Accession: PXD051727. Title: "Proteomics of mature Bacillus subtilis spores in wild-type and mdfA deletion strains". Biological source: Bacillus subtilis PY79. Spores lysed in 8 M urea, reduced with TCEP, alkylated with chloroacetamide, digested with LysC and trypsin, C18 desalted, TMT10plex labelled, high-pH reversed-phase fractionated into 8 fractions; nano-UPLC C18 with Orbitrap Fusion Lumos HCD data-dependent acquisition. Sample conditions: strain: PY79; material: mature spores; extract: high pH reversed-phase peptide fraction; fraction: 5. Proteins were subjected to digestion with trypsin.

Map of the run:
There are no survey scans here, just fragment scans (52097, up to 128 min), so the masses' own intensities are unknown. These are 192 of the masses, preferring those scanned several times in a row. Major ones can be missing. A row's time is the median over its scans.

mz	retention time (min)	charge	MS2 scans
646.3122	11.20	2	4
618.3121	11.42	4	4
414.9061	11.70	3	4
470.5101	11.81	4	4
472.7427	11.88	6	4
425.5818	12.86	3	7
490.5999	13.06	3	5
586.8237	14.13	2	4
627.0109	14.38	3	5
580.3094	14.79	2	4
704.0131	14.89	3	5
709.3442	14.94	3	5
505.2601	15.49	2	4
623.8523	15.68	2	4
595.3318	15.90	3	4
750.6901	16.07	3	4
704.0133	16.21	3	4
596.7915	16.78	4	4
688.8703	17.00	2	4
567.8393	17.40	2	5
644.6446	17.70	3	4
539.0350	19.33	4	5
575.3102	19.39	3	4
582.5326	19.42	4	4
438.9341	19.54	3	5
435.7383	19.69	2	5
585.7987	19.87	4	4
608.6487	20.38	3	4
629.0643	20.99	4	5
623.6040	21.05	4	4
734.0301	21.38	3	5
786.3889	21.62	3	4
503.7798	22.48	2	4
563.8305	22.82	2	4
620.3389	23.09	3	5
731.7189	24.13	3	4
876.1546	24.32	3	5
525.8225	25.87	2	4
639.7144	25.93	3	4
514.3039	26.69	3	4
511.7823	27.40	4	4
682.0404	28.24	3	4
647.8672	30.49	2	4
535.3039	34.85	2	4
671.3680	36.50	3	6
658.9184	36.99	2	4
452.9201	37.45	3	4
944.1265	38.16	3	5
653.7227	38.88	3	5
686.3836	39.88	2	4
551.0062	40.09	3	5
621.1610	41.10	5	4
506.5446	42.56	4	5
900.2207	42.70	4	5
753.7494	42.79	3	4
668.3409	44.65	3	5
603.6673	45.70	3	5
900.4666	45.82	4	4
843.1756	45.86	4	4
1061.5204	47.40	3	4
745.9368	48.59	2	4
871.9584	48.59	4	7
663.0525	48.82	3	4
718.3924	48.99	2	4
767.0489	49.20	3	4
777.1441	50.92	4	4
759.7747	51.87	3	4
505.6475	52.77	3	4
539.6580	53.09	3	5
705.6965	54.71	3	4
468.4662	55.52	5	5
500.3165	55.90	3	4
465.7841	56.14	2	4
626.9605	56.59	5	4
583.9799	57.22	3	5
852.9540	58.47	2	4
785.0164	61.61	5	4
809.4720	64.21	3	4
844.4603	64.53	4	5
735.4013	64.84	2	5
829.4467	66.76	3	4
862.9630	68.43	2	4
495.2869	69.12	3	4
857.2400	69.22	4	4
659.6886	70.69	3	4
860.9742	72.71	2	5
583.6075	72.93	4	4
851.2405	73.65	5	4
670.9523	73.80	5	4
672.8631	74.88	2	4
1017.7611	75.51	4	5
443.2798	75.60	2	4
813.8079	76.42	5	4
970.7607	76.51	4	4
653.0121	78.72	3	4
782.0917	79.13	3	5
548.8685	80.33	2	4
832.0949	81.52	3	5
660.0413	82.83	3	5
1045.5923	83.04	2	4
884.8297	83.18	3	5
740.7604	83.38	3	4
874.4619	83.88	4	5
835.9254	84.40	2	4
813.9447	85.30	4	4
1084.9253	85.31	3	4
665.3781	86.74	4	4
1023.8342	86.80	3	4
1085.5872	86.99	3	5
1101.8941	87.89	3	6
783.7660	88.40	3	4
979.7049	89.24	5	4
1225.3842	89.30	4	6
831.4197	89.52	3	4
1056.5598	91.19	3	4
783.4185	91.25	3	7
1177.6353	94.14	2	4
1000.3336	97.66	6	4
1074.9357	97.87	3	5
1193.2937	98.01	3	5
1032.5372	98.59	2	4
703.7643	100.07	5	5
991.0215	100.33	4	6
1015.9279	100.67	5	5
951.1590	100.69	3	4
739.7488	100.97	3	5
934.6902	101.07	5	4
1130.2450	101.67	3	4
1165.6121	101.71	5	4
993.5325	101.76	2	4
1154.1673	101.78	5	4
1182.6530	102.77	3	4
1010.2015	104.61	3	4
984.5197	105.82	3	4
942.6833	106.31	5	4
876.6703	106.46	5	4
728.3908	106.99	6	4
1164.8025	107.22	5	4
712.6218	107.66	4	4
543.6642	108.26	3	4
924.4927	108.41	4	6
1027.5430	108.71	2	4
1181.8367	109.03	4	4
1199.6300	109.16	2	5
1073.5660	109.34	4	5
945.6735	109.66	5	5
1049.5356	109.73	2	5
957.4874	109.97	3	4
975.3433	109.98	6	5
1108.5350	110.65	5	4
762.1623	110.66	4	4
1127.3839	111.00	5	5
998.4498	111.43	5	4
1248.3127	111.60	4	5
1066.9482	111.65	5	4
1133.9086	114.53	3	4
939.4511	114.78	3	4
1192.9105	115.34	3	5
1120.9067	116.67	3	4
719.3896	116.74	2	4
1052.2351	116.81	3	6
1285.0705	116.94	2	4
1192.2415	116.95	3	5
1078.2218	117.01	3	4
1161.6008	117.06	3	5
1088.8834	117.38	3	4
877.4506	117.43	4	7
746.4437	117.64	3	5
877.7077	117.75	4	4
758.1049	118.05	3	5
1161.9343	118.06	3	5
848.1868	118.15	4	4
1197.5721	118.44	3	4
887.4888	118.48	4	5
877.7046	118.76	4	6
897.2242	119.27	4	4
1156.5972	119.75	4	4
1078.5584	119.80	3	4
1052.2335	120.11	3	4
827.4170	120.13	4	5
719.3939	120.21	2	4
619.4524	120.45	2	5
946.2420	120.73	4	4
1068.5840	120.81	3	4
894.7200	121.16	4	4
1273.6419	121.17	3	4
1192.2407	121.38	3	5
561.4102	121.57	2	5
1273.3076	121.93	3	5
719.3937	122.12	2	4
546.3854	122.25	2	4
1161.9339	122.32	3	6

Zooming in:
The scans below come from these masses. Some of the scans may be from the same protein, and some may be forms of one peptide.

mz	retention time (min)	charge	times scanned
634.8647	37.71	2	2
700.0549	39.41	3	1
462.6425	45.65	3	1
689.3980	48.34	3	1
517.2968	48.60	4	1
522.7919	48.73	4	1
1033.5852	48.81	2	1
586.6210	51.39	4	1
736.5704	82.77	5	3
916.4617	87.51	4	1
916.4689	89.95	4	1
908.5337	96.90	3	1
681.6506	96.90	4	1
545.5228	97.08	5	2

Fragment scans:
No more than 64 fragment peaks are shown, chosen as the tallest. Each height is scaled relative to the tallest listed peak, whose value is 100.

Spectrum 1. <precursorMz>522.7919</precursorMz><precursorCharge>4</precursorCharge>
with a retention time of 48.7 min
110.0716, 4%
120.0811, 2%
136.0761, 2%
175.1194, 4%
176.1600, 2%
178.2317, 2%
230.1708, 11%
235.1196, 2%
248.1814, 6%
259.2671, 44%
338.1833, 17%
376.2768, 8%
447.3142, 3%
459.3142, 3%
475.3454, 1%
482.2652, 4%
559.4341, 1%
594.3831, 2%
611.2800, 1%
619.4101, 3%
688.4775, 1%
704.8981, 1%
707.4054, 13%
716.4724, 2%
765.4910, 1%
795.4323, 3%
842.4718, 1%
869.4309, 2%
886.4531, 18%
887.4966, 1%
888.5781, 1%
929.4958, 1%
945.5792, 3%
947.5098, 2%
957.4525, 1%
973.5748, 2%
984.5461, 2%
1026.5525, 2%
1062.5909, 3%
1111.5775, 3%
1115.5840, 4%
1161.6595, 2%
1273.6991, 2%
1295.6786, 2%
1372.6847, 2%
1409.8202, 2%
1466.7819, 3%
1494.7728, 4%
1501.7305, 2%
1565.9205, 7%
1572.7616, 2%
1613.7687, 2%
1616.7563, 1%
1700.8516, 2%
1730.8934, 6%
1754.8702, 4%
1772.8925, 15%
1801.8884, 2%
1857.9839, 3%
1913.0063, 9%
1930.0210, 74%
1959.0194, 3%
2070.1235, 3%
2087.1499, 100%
What it could be: no reliable match

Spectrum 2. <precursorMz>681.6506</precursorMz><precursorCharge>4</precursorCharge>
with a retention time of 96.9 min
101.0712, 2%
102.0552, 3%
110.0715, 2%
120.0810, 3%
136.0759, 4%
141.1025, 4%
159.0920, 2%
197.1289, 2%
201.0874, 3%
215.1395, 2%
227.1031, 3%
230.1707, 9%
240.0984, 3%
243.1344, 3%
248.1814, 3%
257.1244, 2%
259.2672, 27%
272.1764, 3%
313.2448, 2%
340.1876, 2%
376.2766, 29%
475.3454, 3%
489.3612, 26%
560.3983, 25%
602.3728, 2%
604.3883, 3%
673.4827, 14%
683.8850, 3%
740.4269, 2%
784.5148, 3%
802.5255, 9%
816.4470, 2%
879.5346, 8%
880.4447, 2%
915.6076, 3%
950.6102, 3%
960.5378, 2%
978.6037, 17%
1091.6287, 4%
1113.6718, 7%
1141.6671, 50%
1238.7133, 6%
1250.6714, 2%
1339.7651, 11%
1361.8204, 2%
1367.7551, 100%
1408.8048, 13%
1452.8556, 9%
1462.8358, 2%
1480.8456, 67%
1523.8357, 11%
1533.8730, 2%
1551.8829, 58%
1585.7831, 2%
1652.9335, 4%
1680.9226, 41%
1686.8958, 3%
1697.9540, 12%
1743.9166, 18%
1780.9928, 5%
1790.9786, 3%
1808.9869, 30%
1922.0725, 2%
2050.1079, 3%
What it could be: {"(+229.16)-YK(+229.16)EVYPELAEQLELAIK(+229.16)": "99%"}
Protein: Transketolase (tkt, P45694)
Peaks accounted for:
376.28,y1
489.36,y2
560.40,y3
673.48,y4
802.53,y5
915.61,y6
879.53,b3
978.60,b4
1141.67,b5
1238.71,b6
1367.76,b7
1480.85,b8
1551.88,b9
1680.92,b10
1808.99,b11
1922.07,b12
784.51,y5-H2O
1462.84,b8-H2O
1533.87,b9-H2O
1790.98,b11-H2O
950.61,a4
1113.67,a5
1339.77,a7
1452.86,a8
1652.93,a10
1780.99,a11
201.09,int(AE)
215.14,int(EL-CO)
227.10,int(PE)
243.13,int(EL)
340.19,int(PEL)
101.07,immonium Q
102.06,immonium E
136.08,immonium Y
230.17,intact tag

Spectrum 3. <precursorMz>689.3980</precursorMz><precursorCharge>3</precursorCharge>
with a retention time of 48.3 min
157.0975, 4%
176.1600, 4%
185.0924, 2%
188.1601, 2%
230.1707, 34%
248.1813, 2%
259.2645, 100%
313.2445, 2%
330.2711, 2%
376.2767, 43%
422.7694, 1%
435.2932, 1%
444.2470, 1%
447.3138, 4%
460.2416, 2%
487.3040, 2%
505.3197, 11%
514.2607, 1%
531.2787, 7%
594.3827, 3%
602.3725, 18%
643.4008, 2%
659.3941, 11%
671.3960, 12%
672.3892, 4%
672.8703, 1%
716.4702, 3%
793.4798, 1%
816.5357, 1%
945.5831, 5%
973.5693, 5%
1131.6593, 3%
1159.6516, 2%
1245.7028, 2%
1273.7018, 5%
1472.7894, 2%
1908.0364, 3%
What it could be: {"(+229.16)-K(+229.16)EQEWNAQFAK(+229.16)": "90%"}
Protein: Transketolase (tkt, P45694)
Peaks accounted for:
376.28,y1
447.31,y2
594.38,y3
793.48,y5
716.47,b2
422.77,b3++
973.57,b4
1159.65,b5
1273.70,b6
672.87,b7++
1472.79,b8
816.54,a3
945.58,a4
1131.66,a5
1245.70,a6
230.17,intact tag

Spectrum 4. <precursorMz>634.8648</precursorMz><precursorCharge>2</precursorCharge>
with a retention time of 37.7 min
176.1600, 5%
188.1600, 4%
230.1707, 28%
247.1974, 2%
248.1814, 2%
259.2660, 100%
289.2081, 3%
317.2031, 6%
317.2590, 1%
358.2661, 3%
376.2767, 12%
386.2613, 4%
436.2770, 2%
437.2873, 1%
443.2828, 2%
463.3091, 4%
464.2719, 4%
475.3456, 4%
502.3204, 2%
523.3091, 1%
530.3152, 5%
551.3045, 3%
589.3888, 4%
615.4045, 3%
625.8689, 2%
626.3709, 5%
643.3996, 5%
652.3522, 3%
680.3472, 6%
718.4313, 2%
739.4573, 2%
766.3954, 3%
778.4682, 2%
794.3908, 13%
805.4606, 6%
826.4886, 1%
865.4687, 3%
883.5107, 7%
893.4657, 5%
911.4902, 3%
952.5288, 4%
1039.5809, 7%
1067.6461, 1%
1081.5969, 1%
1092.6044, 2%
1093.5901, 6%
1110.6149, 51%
What it could be: {"(+229.16)-SFSENVK(+229.16)": "99%"}
Protein: Transketolase (tkt, P45694)
Peaks accounted for:
376.28,y1
475.35,y2
589.39,y3
718.43,y4
805.46,y5
952.53,y6
317.20,b1
464.27,b2
551.30,b3
680.35,b4
794.39,b5
893.47,b6
358.27,y1-H2O
289.21,a1
436.28,a2
523.31,a3
652.35,a4
766.40,a5
865.47,a6
625.87,precursor-H2O++
230.17,intact tag

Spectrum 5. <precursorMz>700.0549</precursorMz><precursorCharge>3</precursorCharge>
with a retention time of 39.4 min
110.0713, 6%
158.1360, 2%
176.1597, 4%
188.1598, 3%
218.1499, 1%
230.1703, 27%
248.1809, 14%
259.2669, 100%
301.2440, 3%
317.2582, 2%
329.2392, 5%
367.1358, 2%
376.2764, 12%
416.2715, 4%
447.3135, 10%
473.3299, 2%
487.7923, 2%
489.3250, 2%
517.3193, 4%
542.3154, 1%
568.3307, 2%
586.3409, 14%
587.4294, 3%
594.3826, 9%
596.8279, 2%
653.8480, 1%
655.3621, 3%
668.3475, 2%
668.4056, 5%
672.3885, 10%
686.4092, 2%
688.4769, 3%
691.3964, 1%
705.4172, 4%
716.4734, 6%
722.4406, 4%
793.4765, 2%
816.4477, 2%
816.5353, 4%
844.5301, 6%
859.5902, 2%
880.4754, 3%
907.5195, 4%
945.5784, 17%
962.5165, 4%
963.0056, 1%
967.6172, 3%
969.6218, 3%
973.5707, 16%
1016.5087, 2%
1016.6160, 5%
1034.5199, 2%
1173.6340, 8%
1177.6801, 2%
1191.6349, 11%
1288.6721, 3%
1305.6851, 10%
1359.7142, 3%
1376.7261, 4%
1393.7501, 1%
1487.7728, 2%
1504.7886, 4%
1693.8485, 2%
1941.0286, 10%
Relative to scan 3, the neutral mass is about 31.97 Da heavier. Shared peaks include that scan's b2, b4, y1, y2, y3 and y5. Shifted by that mass: that scan's b5 to 1191.63, b6 to 1305.69, b8 to 1504.79.
What it could be: {"(+229.16)-K(+229.16)EQEW(+31.99)NAQFAK(+229.16)": "90%"}
Protein: Transketolase (tkt, P45694)
Peaks accounted for:
376.28,y1
447.31,y2
594.38,y3
722.44,y4
793.48,y5
907.52,y6
587.43,b1
716.47,b2
844.53,b3
973.57,b4
1191.63,b5
1305.69,b6
1376.73,b7
1504.79,b8
705.42,y4-NH3
1173.63,b5-H2O
688.48,a2
816.54,a3
945.58,a4
230.17,intact tag

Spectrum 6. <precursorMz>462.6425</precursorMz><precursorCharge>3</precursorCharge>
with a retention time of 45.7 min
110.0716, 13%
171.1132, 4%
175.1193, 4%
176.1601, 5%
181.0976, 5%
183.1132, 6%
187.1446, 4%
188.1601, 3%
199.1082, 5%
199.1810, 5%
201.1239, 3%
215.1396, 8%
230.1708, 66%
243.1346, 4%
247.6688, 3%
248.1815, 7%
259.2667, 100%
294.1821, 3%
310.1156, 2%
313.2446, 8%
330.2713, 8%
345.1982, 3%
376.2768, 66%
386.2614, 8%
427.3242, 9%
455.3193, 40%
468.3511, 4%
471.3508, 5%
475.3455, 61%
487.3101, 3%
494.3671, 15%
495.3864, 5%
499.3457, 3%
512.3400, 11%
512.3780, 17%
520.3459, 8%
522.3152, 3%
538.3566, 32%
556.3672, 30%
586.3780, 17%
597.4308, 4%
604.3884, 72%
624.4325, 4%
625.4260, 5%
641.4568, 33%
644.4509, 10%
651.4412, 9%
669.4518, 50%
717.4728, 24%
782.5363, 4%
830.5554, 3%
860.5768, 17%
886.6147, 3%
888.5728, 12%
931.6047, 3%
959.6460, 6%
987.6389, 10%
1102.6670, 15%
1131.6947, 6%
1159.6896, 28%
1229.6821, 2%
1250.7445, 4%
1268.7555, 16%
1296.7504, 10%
What it could be: {"K(+229.16)PTLIEVK(+229.16)": "95%"}
Protein: Transketolase (tkt, P45694)
Peaks accounted for:
376.28,y1
475.35,y2
604.39,y3
717.47,y4
830.56,y5
931.60,y6
455.32,b2
556.37,b3
669.45,b4
782.54,b5
586.38,y3-H2O
294.18,y3-NH3++
538.36,b3-H2O
651.44,b4-H2O
330.27,a1
427.32,a2
641.46,a4
171.11,int(PT-CO)
181.10,int(PT-H2O)
187.14,int(TL-CO)
199.11,int(PT)
215.14,int(TL)
243.13,int(IE)
230.17,intact tag

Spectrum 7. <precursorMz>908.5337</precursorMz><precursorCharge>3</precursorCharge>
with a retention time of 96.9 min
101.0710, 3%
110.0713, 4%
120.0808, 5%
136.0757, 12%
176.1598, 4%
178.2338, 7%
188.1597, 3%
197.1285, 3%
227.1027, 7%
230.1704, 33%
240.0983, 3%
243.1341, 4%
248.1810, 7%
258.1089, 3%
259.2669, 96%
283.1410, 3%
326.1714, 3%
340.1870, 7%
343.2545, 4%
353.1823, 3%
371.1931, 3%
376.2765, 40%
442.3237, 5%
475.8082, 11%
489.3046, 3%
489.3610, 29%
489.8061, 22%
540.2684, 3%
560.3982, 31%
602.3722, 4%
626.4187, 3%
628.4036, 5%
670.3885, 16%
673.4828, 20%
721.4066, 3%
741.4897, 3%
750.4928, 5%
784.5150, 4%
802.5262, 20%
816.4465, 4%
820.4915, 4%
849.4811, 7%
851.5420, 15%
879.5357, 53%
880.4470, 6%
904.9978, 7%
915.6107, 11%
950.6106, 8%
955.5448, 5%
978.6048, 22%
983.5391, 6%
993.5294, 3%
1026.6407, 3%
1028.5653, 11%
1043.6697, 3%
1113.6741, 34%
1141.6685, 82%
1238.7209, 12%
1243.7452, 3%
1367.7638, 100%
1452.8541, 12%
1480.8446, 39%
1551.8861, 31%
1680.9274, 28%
Same neutral mass as scan 2, in a different charge state and at about the same time. Recurring here: scan 2's b9, b10, y1, y2, y3, y4, y5 and y6.
What it could be: {"(+229.16)-YK(+229.16)EVYPELAEQLELAIK(+229.16)": "99%"}
Protein: Transketolase (tkt, P45694)
Peaks accounted for:
376.28,y1
489.36,y2
560.40,y3
673.48,y4
802.53,y5
915.61,y6
1043.67,y7
1243.75,y9
750.49,b2
879.54,b3
978.60,b4
489.81,b4++
1141.67,b5
1238.72,b6
1367.76,b7
1480.84,b8
1551.89,b9
1680.93,b10
905.00,b11++
784.52,y5-H2O
1026.64,y7-NH3
851.54,a3
950.61,a4
1113.67,a5
1452.85,a8
227.10,int(PE)
240.10,int(EQ-H2O)
243.13,int(EL)
258.11,int(EQ)
340.19,int(PEL)
353.18,int(EQL-H2O)
371.19,int(EQL)
540.27,int(PELAE)
101.07,immonium Q
136.08,immonium Y
230.17,intact tag

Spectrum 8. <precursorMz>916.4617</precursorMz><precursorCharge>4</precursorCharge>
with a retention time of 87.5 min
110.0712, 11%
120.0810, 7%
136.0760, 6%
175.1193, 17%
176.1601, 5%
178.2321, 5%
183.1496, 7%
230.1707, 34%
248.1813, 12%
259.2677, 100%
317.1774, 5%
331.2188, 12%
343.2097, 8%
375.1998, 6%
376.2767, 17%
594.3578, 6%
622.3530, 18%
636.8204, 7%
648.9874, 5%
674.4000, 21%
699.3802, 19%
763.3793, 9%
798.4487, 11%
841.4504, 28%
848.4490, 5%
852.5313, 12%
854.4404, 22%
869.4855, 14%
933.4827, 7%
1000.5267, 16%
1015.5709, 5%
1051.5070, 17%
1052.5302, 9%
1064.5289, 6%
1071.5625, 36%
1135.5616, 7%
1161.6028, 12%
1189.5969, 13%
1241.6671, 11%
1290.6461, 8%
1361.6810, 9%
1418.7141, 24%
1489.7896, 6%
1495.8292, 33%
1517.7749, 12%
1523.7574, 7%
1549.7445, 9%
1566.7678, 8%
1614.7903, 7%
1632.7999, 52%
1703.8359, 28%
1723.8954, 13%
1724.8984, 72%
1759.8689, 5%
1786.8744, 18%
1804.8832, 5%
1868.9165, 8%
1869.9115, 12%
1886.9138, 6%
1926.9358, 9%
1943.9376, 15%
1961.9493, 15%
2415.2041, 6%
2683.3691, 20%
What it could be: {"(+229.16)-TPGHPEFGHTAGVDATTGPLGQGIAMAVGM(+15.99)AIAER": "99%"}
Protein: Transketolase (tkt, P45694)
Peaks accounted for:
175.12,y1
375.20,y3
763.38,y7
933.48,y9
1064.53,y10
1135.56,y11
331.22,b1
622.35,b4
848.45,b6
1052.53,b8
1189.60,b9
1290.65,b10
1361.68,b11
1418.71,b12
1517.77,b13
1632.80,b14
1703.84,b15
1804.88,b16
2415.20,b23
699.38,y7-CH4SO
798.45,y8-CH4SO
869.49,y9-CH4SO
1000.53,y10-CH4SO
1071.56,y11-CH4SO
1241.67,y13-CH4SO
636.82,b10-H2O++
1614.79,b14-H2O
1786.87,b16-H2O
594.36,a4
1161.60,a9
110.07,immonium H
120.08,immonium F
230.17,intact tag

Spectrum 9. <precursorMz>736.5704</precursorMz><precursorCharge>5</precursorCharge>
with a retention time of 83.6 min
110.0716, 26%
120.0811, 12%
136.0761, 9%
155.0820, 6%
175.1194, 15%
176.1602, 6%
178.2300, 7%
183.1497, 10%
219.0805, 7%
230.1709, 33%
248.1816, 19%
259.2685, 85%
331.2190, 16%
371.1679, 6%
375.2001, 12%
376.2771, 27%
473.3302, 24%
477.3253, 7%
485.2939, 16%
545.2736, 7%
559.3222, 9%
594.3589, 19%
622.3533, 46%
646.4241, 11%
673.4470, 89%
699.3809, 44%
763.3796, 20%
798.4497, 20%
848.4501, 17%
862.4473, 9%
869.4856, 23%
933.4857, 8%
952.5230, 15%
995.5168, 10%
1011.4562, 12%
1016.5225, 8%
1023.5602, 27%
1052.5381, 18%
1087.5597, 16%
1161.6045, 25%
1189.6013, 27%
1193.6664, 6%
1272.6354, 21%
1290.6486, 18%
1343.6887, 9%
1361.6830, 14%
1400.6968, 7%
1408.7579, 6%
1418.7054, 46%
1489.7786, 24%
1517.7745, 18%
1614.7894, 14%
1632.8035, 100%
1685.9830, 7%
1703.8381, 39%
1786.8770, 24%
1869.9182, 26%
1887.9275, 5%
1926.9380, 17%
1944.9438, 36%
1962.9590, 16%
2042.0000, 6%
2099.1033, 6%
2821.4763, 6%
Relative to scan 8, this peptide measures about 16.00 Da heavier. Recurring here: scan 8's b12, b13, b14, b15, y1, y3, y7 and y9.
What it could be: {"(+229.16)-TPGHPEFGHTAGVDATTGPLGQGIAM(+15.99)AVGM(+15.99)AIAER": "99%"}
Protein: Transketolase (tkt, P45694)
Peaks accounted for:
175.12,y1
375.20,y3
559.32,y5
763.38,y7
862.45,y8
933.49,y9
331.22,b1
485.29,b3
622.35,b4
848.45,b6
995.52,b7
1052.54,b8
1189.60,b9
1290.65,b10
1361.68,b11
1418.71,b12
1517.77,b13
1632.80,b14
1703.84,b15
1962.96,b18
699.38,y7-CH4SO
798.45,y8-CH4SO
869.49,y9-CH4SO
1016.52,y10-CH4SO
1087.56,y11-CH4SO
1272.64,b10-H2O
1400.70,b12-H2O
1614.79,b14-H2O
1786.88,b16-H2O
1887.93,b17-H2O
1944.94,b18-H2O
2042.00,b19-H2O
594.36,a4
1161.60,a9
1489.78,a13
155.08,int(PG)
219.08,int(AM(+15.99))
110.07,immonium H
120.08,immonium F
230.17,intact tag

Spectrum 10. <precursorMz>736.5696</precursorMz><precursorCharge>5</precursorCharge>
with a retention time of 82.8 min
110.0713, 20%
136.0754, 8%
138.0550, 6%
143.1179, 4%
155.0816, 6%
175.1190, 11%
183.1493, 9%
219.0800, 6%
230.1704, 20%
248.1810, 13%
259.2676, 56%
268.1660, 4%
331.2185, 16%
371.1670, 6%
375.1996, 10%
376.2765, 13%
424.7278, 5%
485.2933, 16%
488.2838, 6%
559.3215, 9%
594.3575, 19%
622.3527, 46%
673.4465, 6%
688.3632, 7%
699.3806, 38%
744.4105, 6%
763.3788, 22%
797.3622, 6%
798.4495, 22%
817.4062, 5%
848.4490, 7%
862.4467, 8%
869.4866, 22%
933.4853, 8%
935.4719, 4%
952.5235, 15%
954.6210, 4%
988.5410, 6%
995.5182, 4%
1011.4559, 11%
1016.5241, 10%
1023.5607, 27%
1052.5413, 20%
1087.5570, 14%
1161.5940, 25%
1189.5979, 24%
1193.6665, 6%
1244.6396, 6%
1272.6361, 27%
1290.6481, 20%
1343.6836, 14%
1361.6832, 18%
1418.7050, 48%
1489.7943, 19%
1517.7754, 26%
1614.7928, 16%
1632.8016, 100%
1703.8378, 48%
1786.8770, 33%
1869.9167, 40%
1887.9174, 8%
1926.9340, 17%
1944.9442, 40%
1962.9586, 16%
Same precursor as scan 9. Recurring here: that scan's b15, b18, y1, y3, y5, y7, y8 and y9.
What it could be: {"(+229.16)-TPGHPEFGHTAGVDATTGPLGQGIAM(+15.99)AVGM(+15.99)AIAER": "99%"}
Protein: Transketolase (tkt, P45694)
Peaks accounted for:
175.12,y1
375.20,y3
488.28,y4
559.32,y5
763.38,y7
862.45,y8
933.49,y9
331.22,b1
485.29,b3
622.35,b4
848.45,b6
424.73,b6++
995.52,b7
1052.54,b8
1189.60,b9
1290.65,b10
1361.68,b11
1418.71,b12
1517.78,b13
1632.80,b14
1703.84,b15
1962.96,b18
699.38,y7-CH4SO
798.45,y8-CH4SO
869.49,y9-CH4SO
1016.52,y10-CH4SO
1087.56,y11-CH4SO
1272.64,b10-H2O
1343.68,b11-H2O
1614.79,b14-H2O
1786.88,b16-H2O
1887.92,b17-H2O
1944.94,b18-H2O
594.36,a4
155.08,int(PG)
219.08,int(AM(+15.99))
268.17,int(GPL)
110.07,immonium H
230.17,intact tag

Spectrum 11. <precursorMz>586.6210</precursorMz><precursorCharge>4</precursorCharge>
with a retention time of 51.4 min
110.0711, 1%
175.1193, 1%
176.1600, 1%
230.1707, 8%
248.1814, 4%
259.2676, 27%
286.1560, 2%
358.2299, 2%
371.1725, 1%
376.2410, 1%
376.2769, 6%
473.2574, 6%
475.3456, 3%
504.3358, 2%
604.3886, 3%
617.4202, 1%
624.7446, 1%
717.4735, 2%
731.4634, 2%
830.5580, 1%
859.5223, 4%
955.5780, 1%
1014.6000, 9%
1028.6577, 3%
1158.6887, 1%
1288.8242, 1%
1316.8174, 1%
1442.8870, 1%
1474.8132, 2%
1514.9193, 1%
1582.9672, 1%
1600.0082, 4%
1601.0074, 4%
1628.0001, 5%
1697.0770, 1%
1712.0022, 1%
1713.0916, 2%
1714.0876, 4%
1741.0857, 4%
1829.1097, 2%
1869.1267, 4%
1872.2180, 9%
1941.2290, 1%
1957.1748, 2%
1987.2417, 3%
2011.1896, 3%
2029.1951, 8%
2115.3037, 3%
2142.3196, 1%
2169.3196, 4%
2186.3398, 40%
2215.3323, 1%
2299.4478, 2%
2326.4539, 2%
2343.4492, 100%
Relative to scan 6, this peptide measures about 957.55 Da heavier. The peaks in common include that scan's y1, y2, y3, y4 and y5.
What it could be: {"(+229.16)-QNEK(+229.16)K(+229.16)PTLIEVK(+229.16)": "90%"}
Protein: Transketolase (tkt, P45694)
Peaks accounted for:
376.28,y1
475.35,y2
604.39,y3
717.47,y4
830.56,y5
1028.66,y7
1872.22,y10
624.74,y10+++
358.23,b1
230.17,intact tag

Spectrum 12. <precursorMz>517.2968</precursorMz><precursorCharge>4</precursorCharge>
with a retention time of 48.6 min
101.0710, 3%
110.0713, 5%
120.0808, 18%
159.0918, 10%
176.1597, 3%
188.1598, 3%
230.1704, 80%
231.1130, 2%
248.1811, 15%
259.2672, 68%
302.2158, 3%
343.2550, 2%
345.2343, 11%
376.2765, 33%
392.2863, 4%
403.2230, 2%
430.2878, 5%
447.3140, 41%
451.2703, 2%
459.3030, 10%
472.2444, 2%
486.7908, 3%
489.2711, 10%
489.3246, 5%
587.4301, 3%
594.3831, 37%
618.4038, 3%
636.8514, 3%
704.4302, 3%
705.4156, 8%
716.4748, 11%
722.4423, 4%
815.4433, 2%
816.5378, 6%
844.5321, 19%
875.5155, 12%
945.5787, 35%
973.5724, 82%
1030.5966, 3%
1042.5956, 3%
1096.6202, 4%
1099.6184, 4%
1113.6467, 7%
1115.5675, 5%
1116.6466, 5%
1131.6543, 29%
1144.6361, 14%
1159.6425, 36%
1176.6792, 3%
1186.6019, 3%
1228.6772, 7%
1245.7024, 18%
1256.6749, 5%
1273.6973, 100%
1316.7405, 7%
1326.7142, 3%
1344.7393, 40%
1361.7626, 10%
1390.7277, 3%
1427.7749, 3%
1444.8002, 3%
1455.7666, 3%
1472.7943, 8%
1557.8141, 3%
Same neutral mass as scan 3, at another charge and at about the same time. Shared peaks include that scan's b2, b4, b6, b8, y1, y2 and y3.
What it could be: {"(+229.16)-K(+229.16)EQEWNAQFAK(+229.16)": "99%"}
Protein: Transketolase (tkt, P45694)
Peaks accounted for:
376.28,y1
447.31,y2
594.38,y3
722.44,y4
587.43,b1
716.47,b2
844.53,b3
973.57,b4
1273.70,b6
1344.74,b7
1472.79,b8
430.29,y2-NH3
704.43,y4-H2O
705.42,y4-NH3
1256.67,b6-NH3
1326.71,b7-H2O
1455.77,b8-NH3
816.54,a3
945.58,a4
1245.70,a6
1316.74,a7
1444.80,a8
101.07,immonium Q
120.08,immonium F
159.09,immonium W
230.17,intact tag

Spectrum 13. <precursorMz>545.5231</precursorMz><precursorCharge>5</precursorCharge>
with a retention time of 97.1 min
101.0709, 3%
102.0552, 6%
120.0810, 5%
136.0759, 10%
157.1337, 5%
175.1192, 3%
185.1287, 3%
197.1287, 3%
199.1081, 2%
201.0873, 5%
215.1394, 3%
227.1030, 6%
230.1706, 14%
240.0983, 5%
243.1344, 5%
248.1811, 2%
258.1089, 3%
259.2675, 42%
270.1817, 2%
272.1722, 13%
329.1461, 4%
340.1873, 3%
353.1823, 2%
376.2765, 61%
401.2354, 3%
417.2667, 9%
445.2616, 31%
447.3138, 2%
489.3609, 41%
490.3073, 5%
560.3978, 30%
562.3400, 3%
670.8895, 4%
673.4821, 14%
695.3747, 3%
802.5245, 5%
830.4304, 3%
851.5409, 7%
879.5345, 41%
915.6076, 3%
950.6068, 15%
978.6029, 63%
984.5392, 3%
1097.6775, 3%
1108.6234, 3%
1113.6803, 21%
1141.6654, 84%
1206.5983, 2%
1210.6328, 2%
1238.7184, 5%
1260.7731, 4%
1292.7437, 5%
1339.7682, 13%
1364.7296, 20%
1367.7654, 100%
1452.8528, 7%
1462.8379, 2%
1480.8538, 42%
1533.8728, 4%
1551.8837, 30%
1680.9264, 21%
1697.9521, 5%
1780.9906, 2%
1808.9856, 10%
The same neutral mass as scan 7, in a different charge state and at about the same time. The peaks in common include scan 7's b9, b10, y1, y2, y3, y4, y5 and y6.
What it could be: {"(+229.16)-YK(+229.16)EVYPELAEQLELAIK(+229.16)": "99%"}
Protein: Transketolase (tkt, P45694)
Peaks accounted for:
376.28,y1
489.36,y2
560.40,y3
673.48,y4
802.52,y5
915.61,y6
879.53,b3
978.60,b4
1141.67,b5
1238.72,b6
1367.77,b7
1480.85,b8
1551.88,b9
1680.93,b10
1808.99,b11
1462.84,b8-H2O
1533.87,b9-H2O
851.54,a3
950.61,a4
1339.77,a7
1452.85,a8
1780.99,a11
157.13,int(LA-CO)
185.13,int(LA)
199.11,int(PE-CO)
201.09,int(AE)
215.14,int(EL-CO)
227.10,int(PE)
240.10,int(EQ-H2O)
243.13,int(EL)
258.11,int(EQ)
329.15,int(AEQ)
340.19,int(PEL)
101.07,immonium Q
102.06,immonium E
136.08,immonium Y
230.17,intact tag

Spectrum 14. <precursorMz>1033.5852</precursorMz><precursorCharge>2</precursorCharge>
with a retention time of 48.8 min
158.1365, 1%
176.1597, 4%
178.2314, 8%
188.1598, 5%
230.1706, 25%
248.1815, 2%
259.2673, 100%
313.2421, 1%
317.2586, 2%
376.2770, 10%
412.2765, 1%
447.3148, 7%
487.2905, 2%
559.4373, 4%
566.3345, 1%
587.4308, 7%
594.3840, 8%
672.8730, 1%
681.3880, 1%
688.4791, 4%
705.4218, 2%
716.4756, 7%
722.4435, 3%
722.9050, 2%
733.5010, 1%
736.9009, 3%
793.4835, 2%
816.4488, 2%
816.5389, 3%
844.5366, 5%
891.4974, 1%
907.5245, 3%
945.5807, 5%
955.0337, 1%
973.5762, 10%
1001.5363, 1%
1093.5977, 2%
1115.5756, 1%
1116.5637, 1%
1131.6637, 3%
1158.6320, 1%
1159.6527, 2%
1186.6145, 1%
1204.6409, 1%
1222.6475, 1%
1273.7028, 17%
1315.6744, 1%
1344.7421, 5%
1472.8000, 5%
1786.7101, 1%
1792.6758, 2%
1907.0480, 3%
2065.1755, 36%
The same neutral mass as scan 12, at another charge and at about the same time. The peaks in common include scan 12's b4, b6, b7, b8, y1, y2, y3 and y4.
What it could be: {"(+229.16)-K(+229.16)EQEWNAQFAK(+229.16)": "99%"}
Protein: Transketolase (tkt, P45694)
Peaks accounted for:
376.28,y1
447.31,y2
594.38,y3
722.44,y4
793.48,y5
907.52,y6
1093.60,y7
1222.65,y8
587.43,b1
716.48,b2
844.54,b3
973.58,b4
1159.65,b5
1273.70,b6
1344.74,b7
672.87,b7++
1472.80,b8
736.90,b8++
705.42,y4-NH3
1204.64,y8-H2O
559.44,a1
688.48,a2
816.54,a3
945.58,a4
1131.66,a5
230.17,intact tag

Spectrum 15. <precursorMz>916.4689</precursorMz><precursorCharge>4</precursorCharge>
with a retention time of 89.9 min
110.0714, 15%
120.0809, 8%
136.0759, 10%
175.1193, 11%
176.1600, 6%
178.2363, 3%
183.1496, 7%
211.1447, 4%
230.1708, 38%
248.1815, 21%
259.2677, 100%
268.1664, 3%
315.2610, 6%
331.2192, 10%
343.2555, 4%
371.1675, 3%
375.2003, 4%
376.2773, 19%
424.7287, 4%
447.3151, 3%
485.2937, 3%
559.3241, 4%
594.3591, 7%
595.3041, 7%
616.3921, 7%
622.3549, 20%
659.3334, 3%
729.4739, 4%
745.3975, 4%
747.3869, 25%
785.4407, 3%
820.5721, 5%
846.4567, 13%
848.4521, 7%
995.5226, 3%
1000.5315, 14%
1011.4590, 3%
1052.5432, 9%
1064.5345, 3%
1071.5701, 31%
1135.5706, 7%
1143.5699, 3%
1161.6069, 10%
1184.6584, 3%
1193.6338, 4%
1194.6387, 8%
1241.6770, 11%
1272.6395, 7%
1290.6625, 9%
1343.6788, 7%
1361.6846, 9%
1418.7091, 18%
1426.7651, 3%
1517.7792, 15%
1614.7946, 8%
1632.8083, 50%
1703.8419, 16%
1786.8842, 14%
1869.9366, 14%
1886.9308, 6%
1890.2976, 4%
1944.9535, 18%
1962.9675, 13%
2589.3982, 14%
Same precursor as scan 8, but 2 min later. A modification may sit on another residue here, which would move the fragments between the two sites. Shared peaks include that scan's b12, b13, b14, b15, y1, y3, y10 and y11.
What it could be: {"(+229.16)-TPGHPEFGHTAGVDATTGPLGQGIAM(+15.99)AVGMAIAER": "90%"}
Protein: Transketolase (tkt, P45694)
Peaks accounted for:
175.12,y1
375.20,y3
559.32,y5
747.39,y7
846.46,y8
1064.53,y10
1135.57,y11
331.22,b1
485.29,b3
622.35,b4
848.45,b6
424.73,b6++
995.52,b7
1052.54,b8
595.30,b9++
1290.66,b10
1361.68,b11
1418.71,b12
1517.78,b13
1632.81,b14
1703.84,b15
1962.97,b18
1000.53,y10-CH4SO
1071.57,y11-CH4SO
1184.66,y12-CH4SO
1241.68,y13-CH4SO
1426.77,y15-CH4SO
1272.64,b10-H2O
1343.68,b11-H2O
1614.79,b14-H2O
1786.88,b16-H2O
1944.95,b18-H2O
594.36,a4
183.15,int(PL-CO)
211.14,int(PL)
268.17,int(GPL)
110.07,immonium H
120.08,immonium F
230.17,intact tag

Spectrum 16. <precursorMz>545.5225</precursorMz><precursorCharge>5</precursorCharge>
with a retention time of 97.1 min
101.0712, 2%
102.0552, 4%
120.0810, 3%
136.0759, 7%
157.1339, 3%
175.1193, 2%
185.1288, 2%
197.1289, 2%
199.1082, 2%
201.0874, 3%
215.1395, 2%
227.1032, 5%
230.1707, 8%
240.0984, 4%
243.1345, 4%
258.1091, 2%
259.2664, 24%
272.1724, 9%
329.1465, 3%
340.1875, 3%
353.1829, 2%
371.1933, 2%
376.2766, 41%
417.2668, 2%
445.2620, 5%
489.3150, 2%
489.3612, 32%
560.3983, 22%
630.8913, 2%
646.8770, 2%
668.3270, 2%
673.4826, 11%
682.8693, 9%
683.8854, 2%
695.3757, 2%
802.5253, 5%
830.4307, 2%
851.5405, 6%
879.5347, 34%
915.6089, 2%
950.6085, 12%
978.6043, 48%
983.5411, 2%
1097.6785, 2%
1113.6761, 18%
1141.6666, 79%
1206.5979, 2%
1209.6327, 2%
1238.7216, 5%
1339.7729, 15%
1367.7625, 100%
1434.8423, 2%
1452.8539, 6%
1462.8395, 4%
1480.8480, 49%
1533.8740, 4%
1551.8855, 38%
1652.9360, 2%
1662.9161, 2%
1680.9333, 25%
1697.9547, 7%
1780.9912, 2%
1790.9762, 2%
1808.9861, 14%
Same neutral mass as scan 2, in a different charge state and at about the same time. Shared peaks include scan 2's b10, b11, y1, y2, y3, y4, y5 and y6.
What it could be: {"(+229.16)-YK(+229.16)EVYPELAEQLELAIK(+229.16)": "99%"}
Protein: Transketolase (tkt, P45694)
Peaks accounted for:
376.28,y1
489.36,y2
560.40,y3
673.48,y4
802.53,y5
915.61,y6
879.53,b3
978.60,b4
1141.67,b5
1238.72,b6
1367.76,b7
1480.85,b8
1551.89,b9
1680.93,b10
1808.99,b11
1462.84,b8-H2O
1533.87,b9-H2O
1662.92,b10-H2O
1790.98,b11-H2O
851.54,a3
950.61,a4
1113.68,a5
1339.77,a7
1452.85,a8
1652.94,a10
1780.99,a11
157.13,int(LA-CO)
185.13,int(LA)
199.11,int(PE-CO)
201.09,int(AE)
215.14,int(EL-CO)
227.10,int(PE)
240.10,int(EQ-H2O)
243.13,int(EL)
258.11,int(EQ)
329.15,int(AEQ)
340.19,int(PEL)
353.18,int(EQL-H2O)
371.19,int(EQL)
668.33,int(PELAEQ)
101.07,immonium Q
102.06,immonium E
136.08,immonium Y
230.17,intact tag

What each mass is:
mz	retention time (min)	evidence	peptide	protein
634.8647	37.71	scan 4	(+229.16)-SFSENVK(+229.16)	tkt
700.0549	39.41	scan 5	(+229.16)-K(+229.16)EQEW(+31.99)NAQFAK(+229.16)	tkt
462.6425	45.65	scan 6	K(+229.16)PTLIEVK(+229.16)	tkt
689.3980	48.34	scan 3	(+229.16)-K(+229.16)EQEWNAQFAK(+229.16)	tkt
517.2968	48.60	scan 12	(+229.16)-K(+229.16)EQEWNAQFAK(+229.16)	tkt
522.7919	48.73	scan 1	unknown	-
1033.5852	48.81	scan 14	(+229.16)-K(+229.16)EQEWNAQFAK(+229.16)	tkt
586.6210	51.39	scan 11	(+229.16)-QNEK(+229.16)K(+229.16)PTLIEVK(+229.16)	tkt
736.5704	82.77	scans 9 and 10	(+229.16)-TPGHPEFGHTAGVDATTGPLGQGIAM(+15.99)AVGM(+15.99)AIAER	tkt
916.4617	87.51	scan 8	(+229.16)-TPGHPEFGHTAGVDATTGPLGQGIAMAVGM(+15.99)AIAER	tkt
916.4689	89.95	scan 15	(+229.16)-TPGHPEFGHTAGVDATTGPLGQGIAM(+15.99)AVGMAIAER	tkt
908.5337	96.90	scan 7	(+229.16)-YK(+229.16)EVYPELAEQLELAIK(+229.16)	tkt
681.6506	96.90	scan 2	(+229.16)-YK(+229.16)EVYPELAEQLELAIK(+229.16)	tkt
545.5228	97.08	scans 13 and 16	(+229.16)-YK(+229.16)EVYPELAEQLELAIK(+229.16)	tkt

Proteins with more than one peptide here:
- Scans 2, 3, 4, 5, 6, 7, 8, 9, 10, 11, 12, 13, 14, 15 and 16: 6 peptides of Transketolase (tkt, P45694). These scans cover residues 98-132, 197-203, 234-245 and 307-334 of its 667 residues.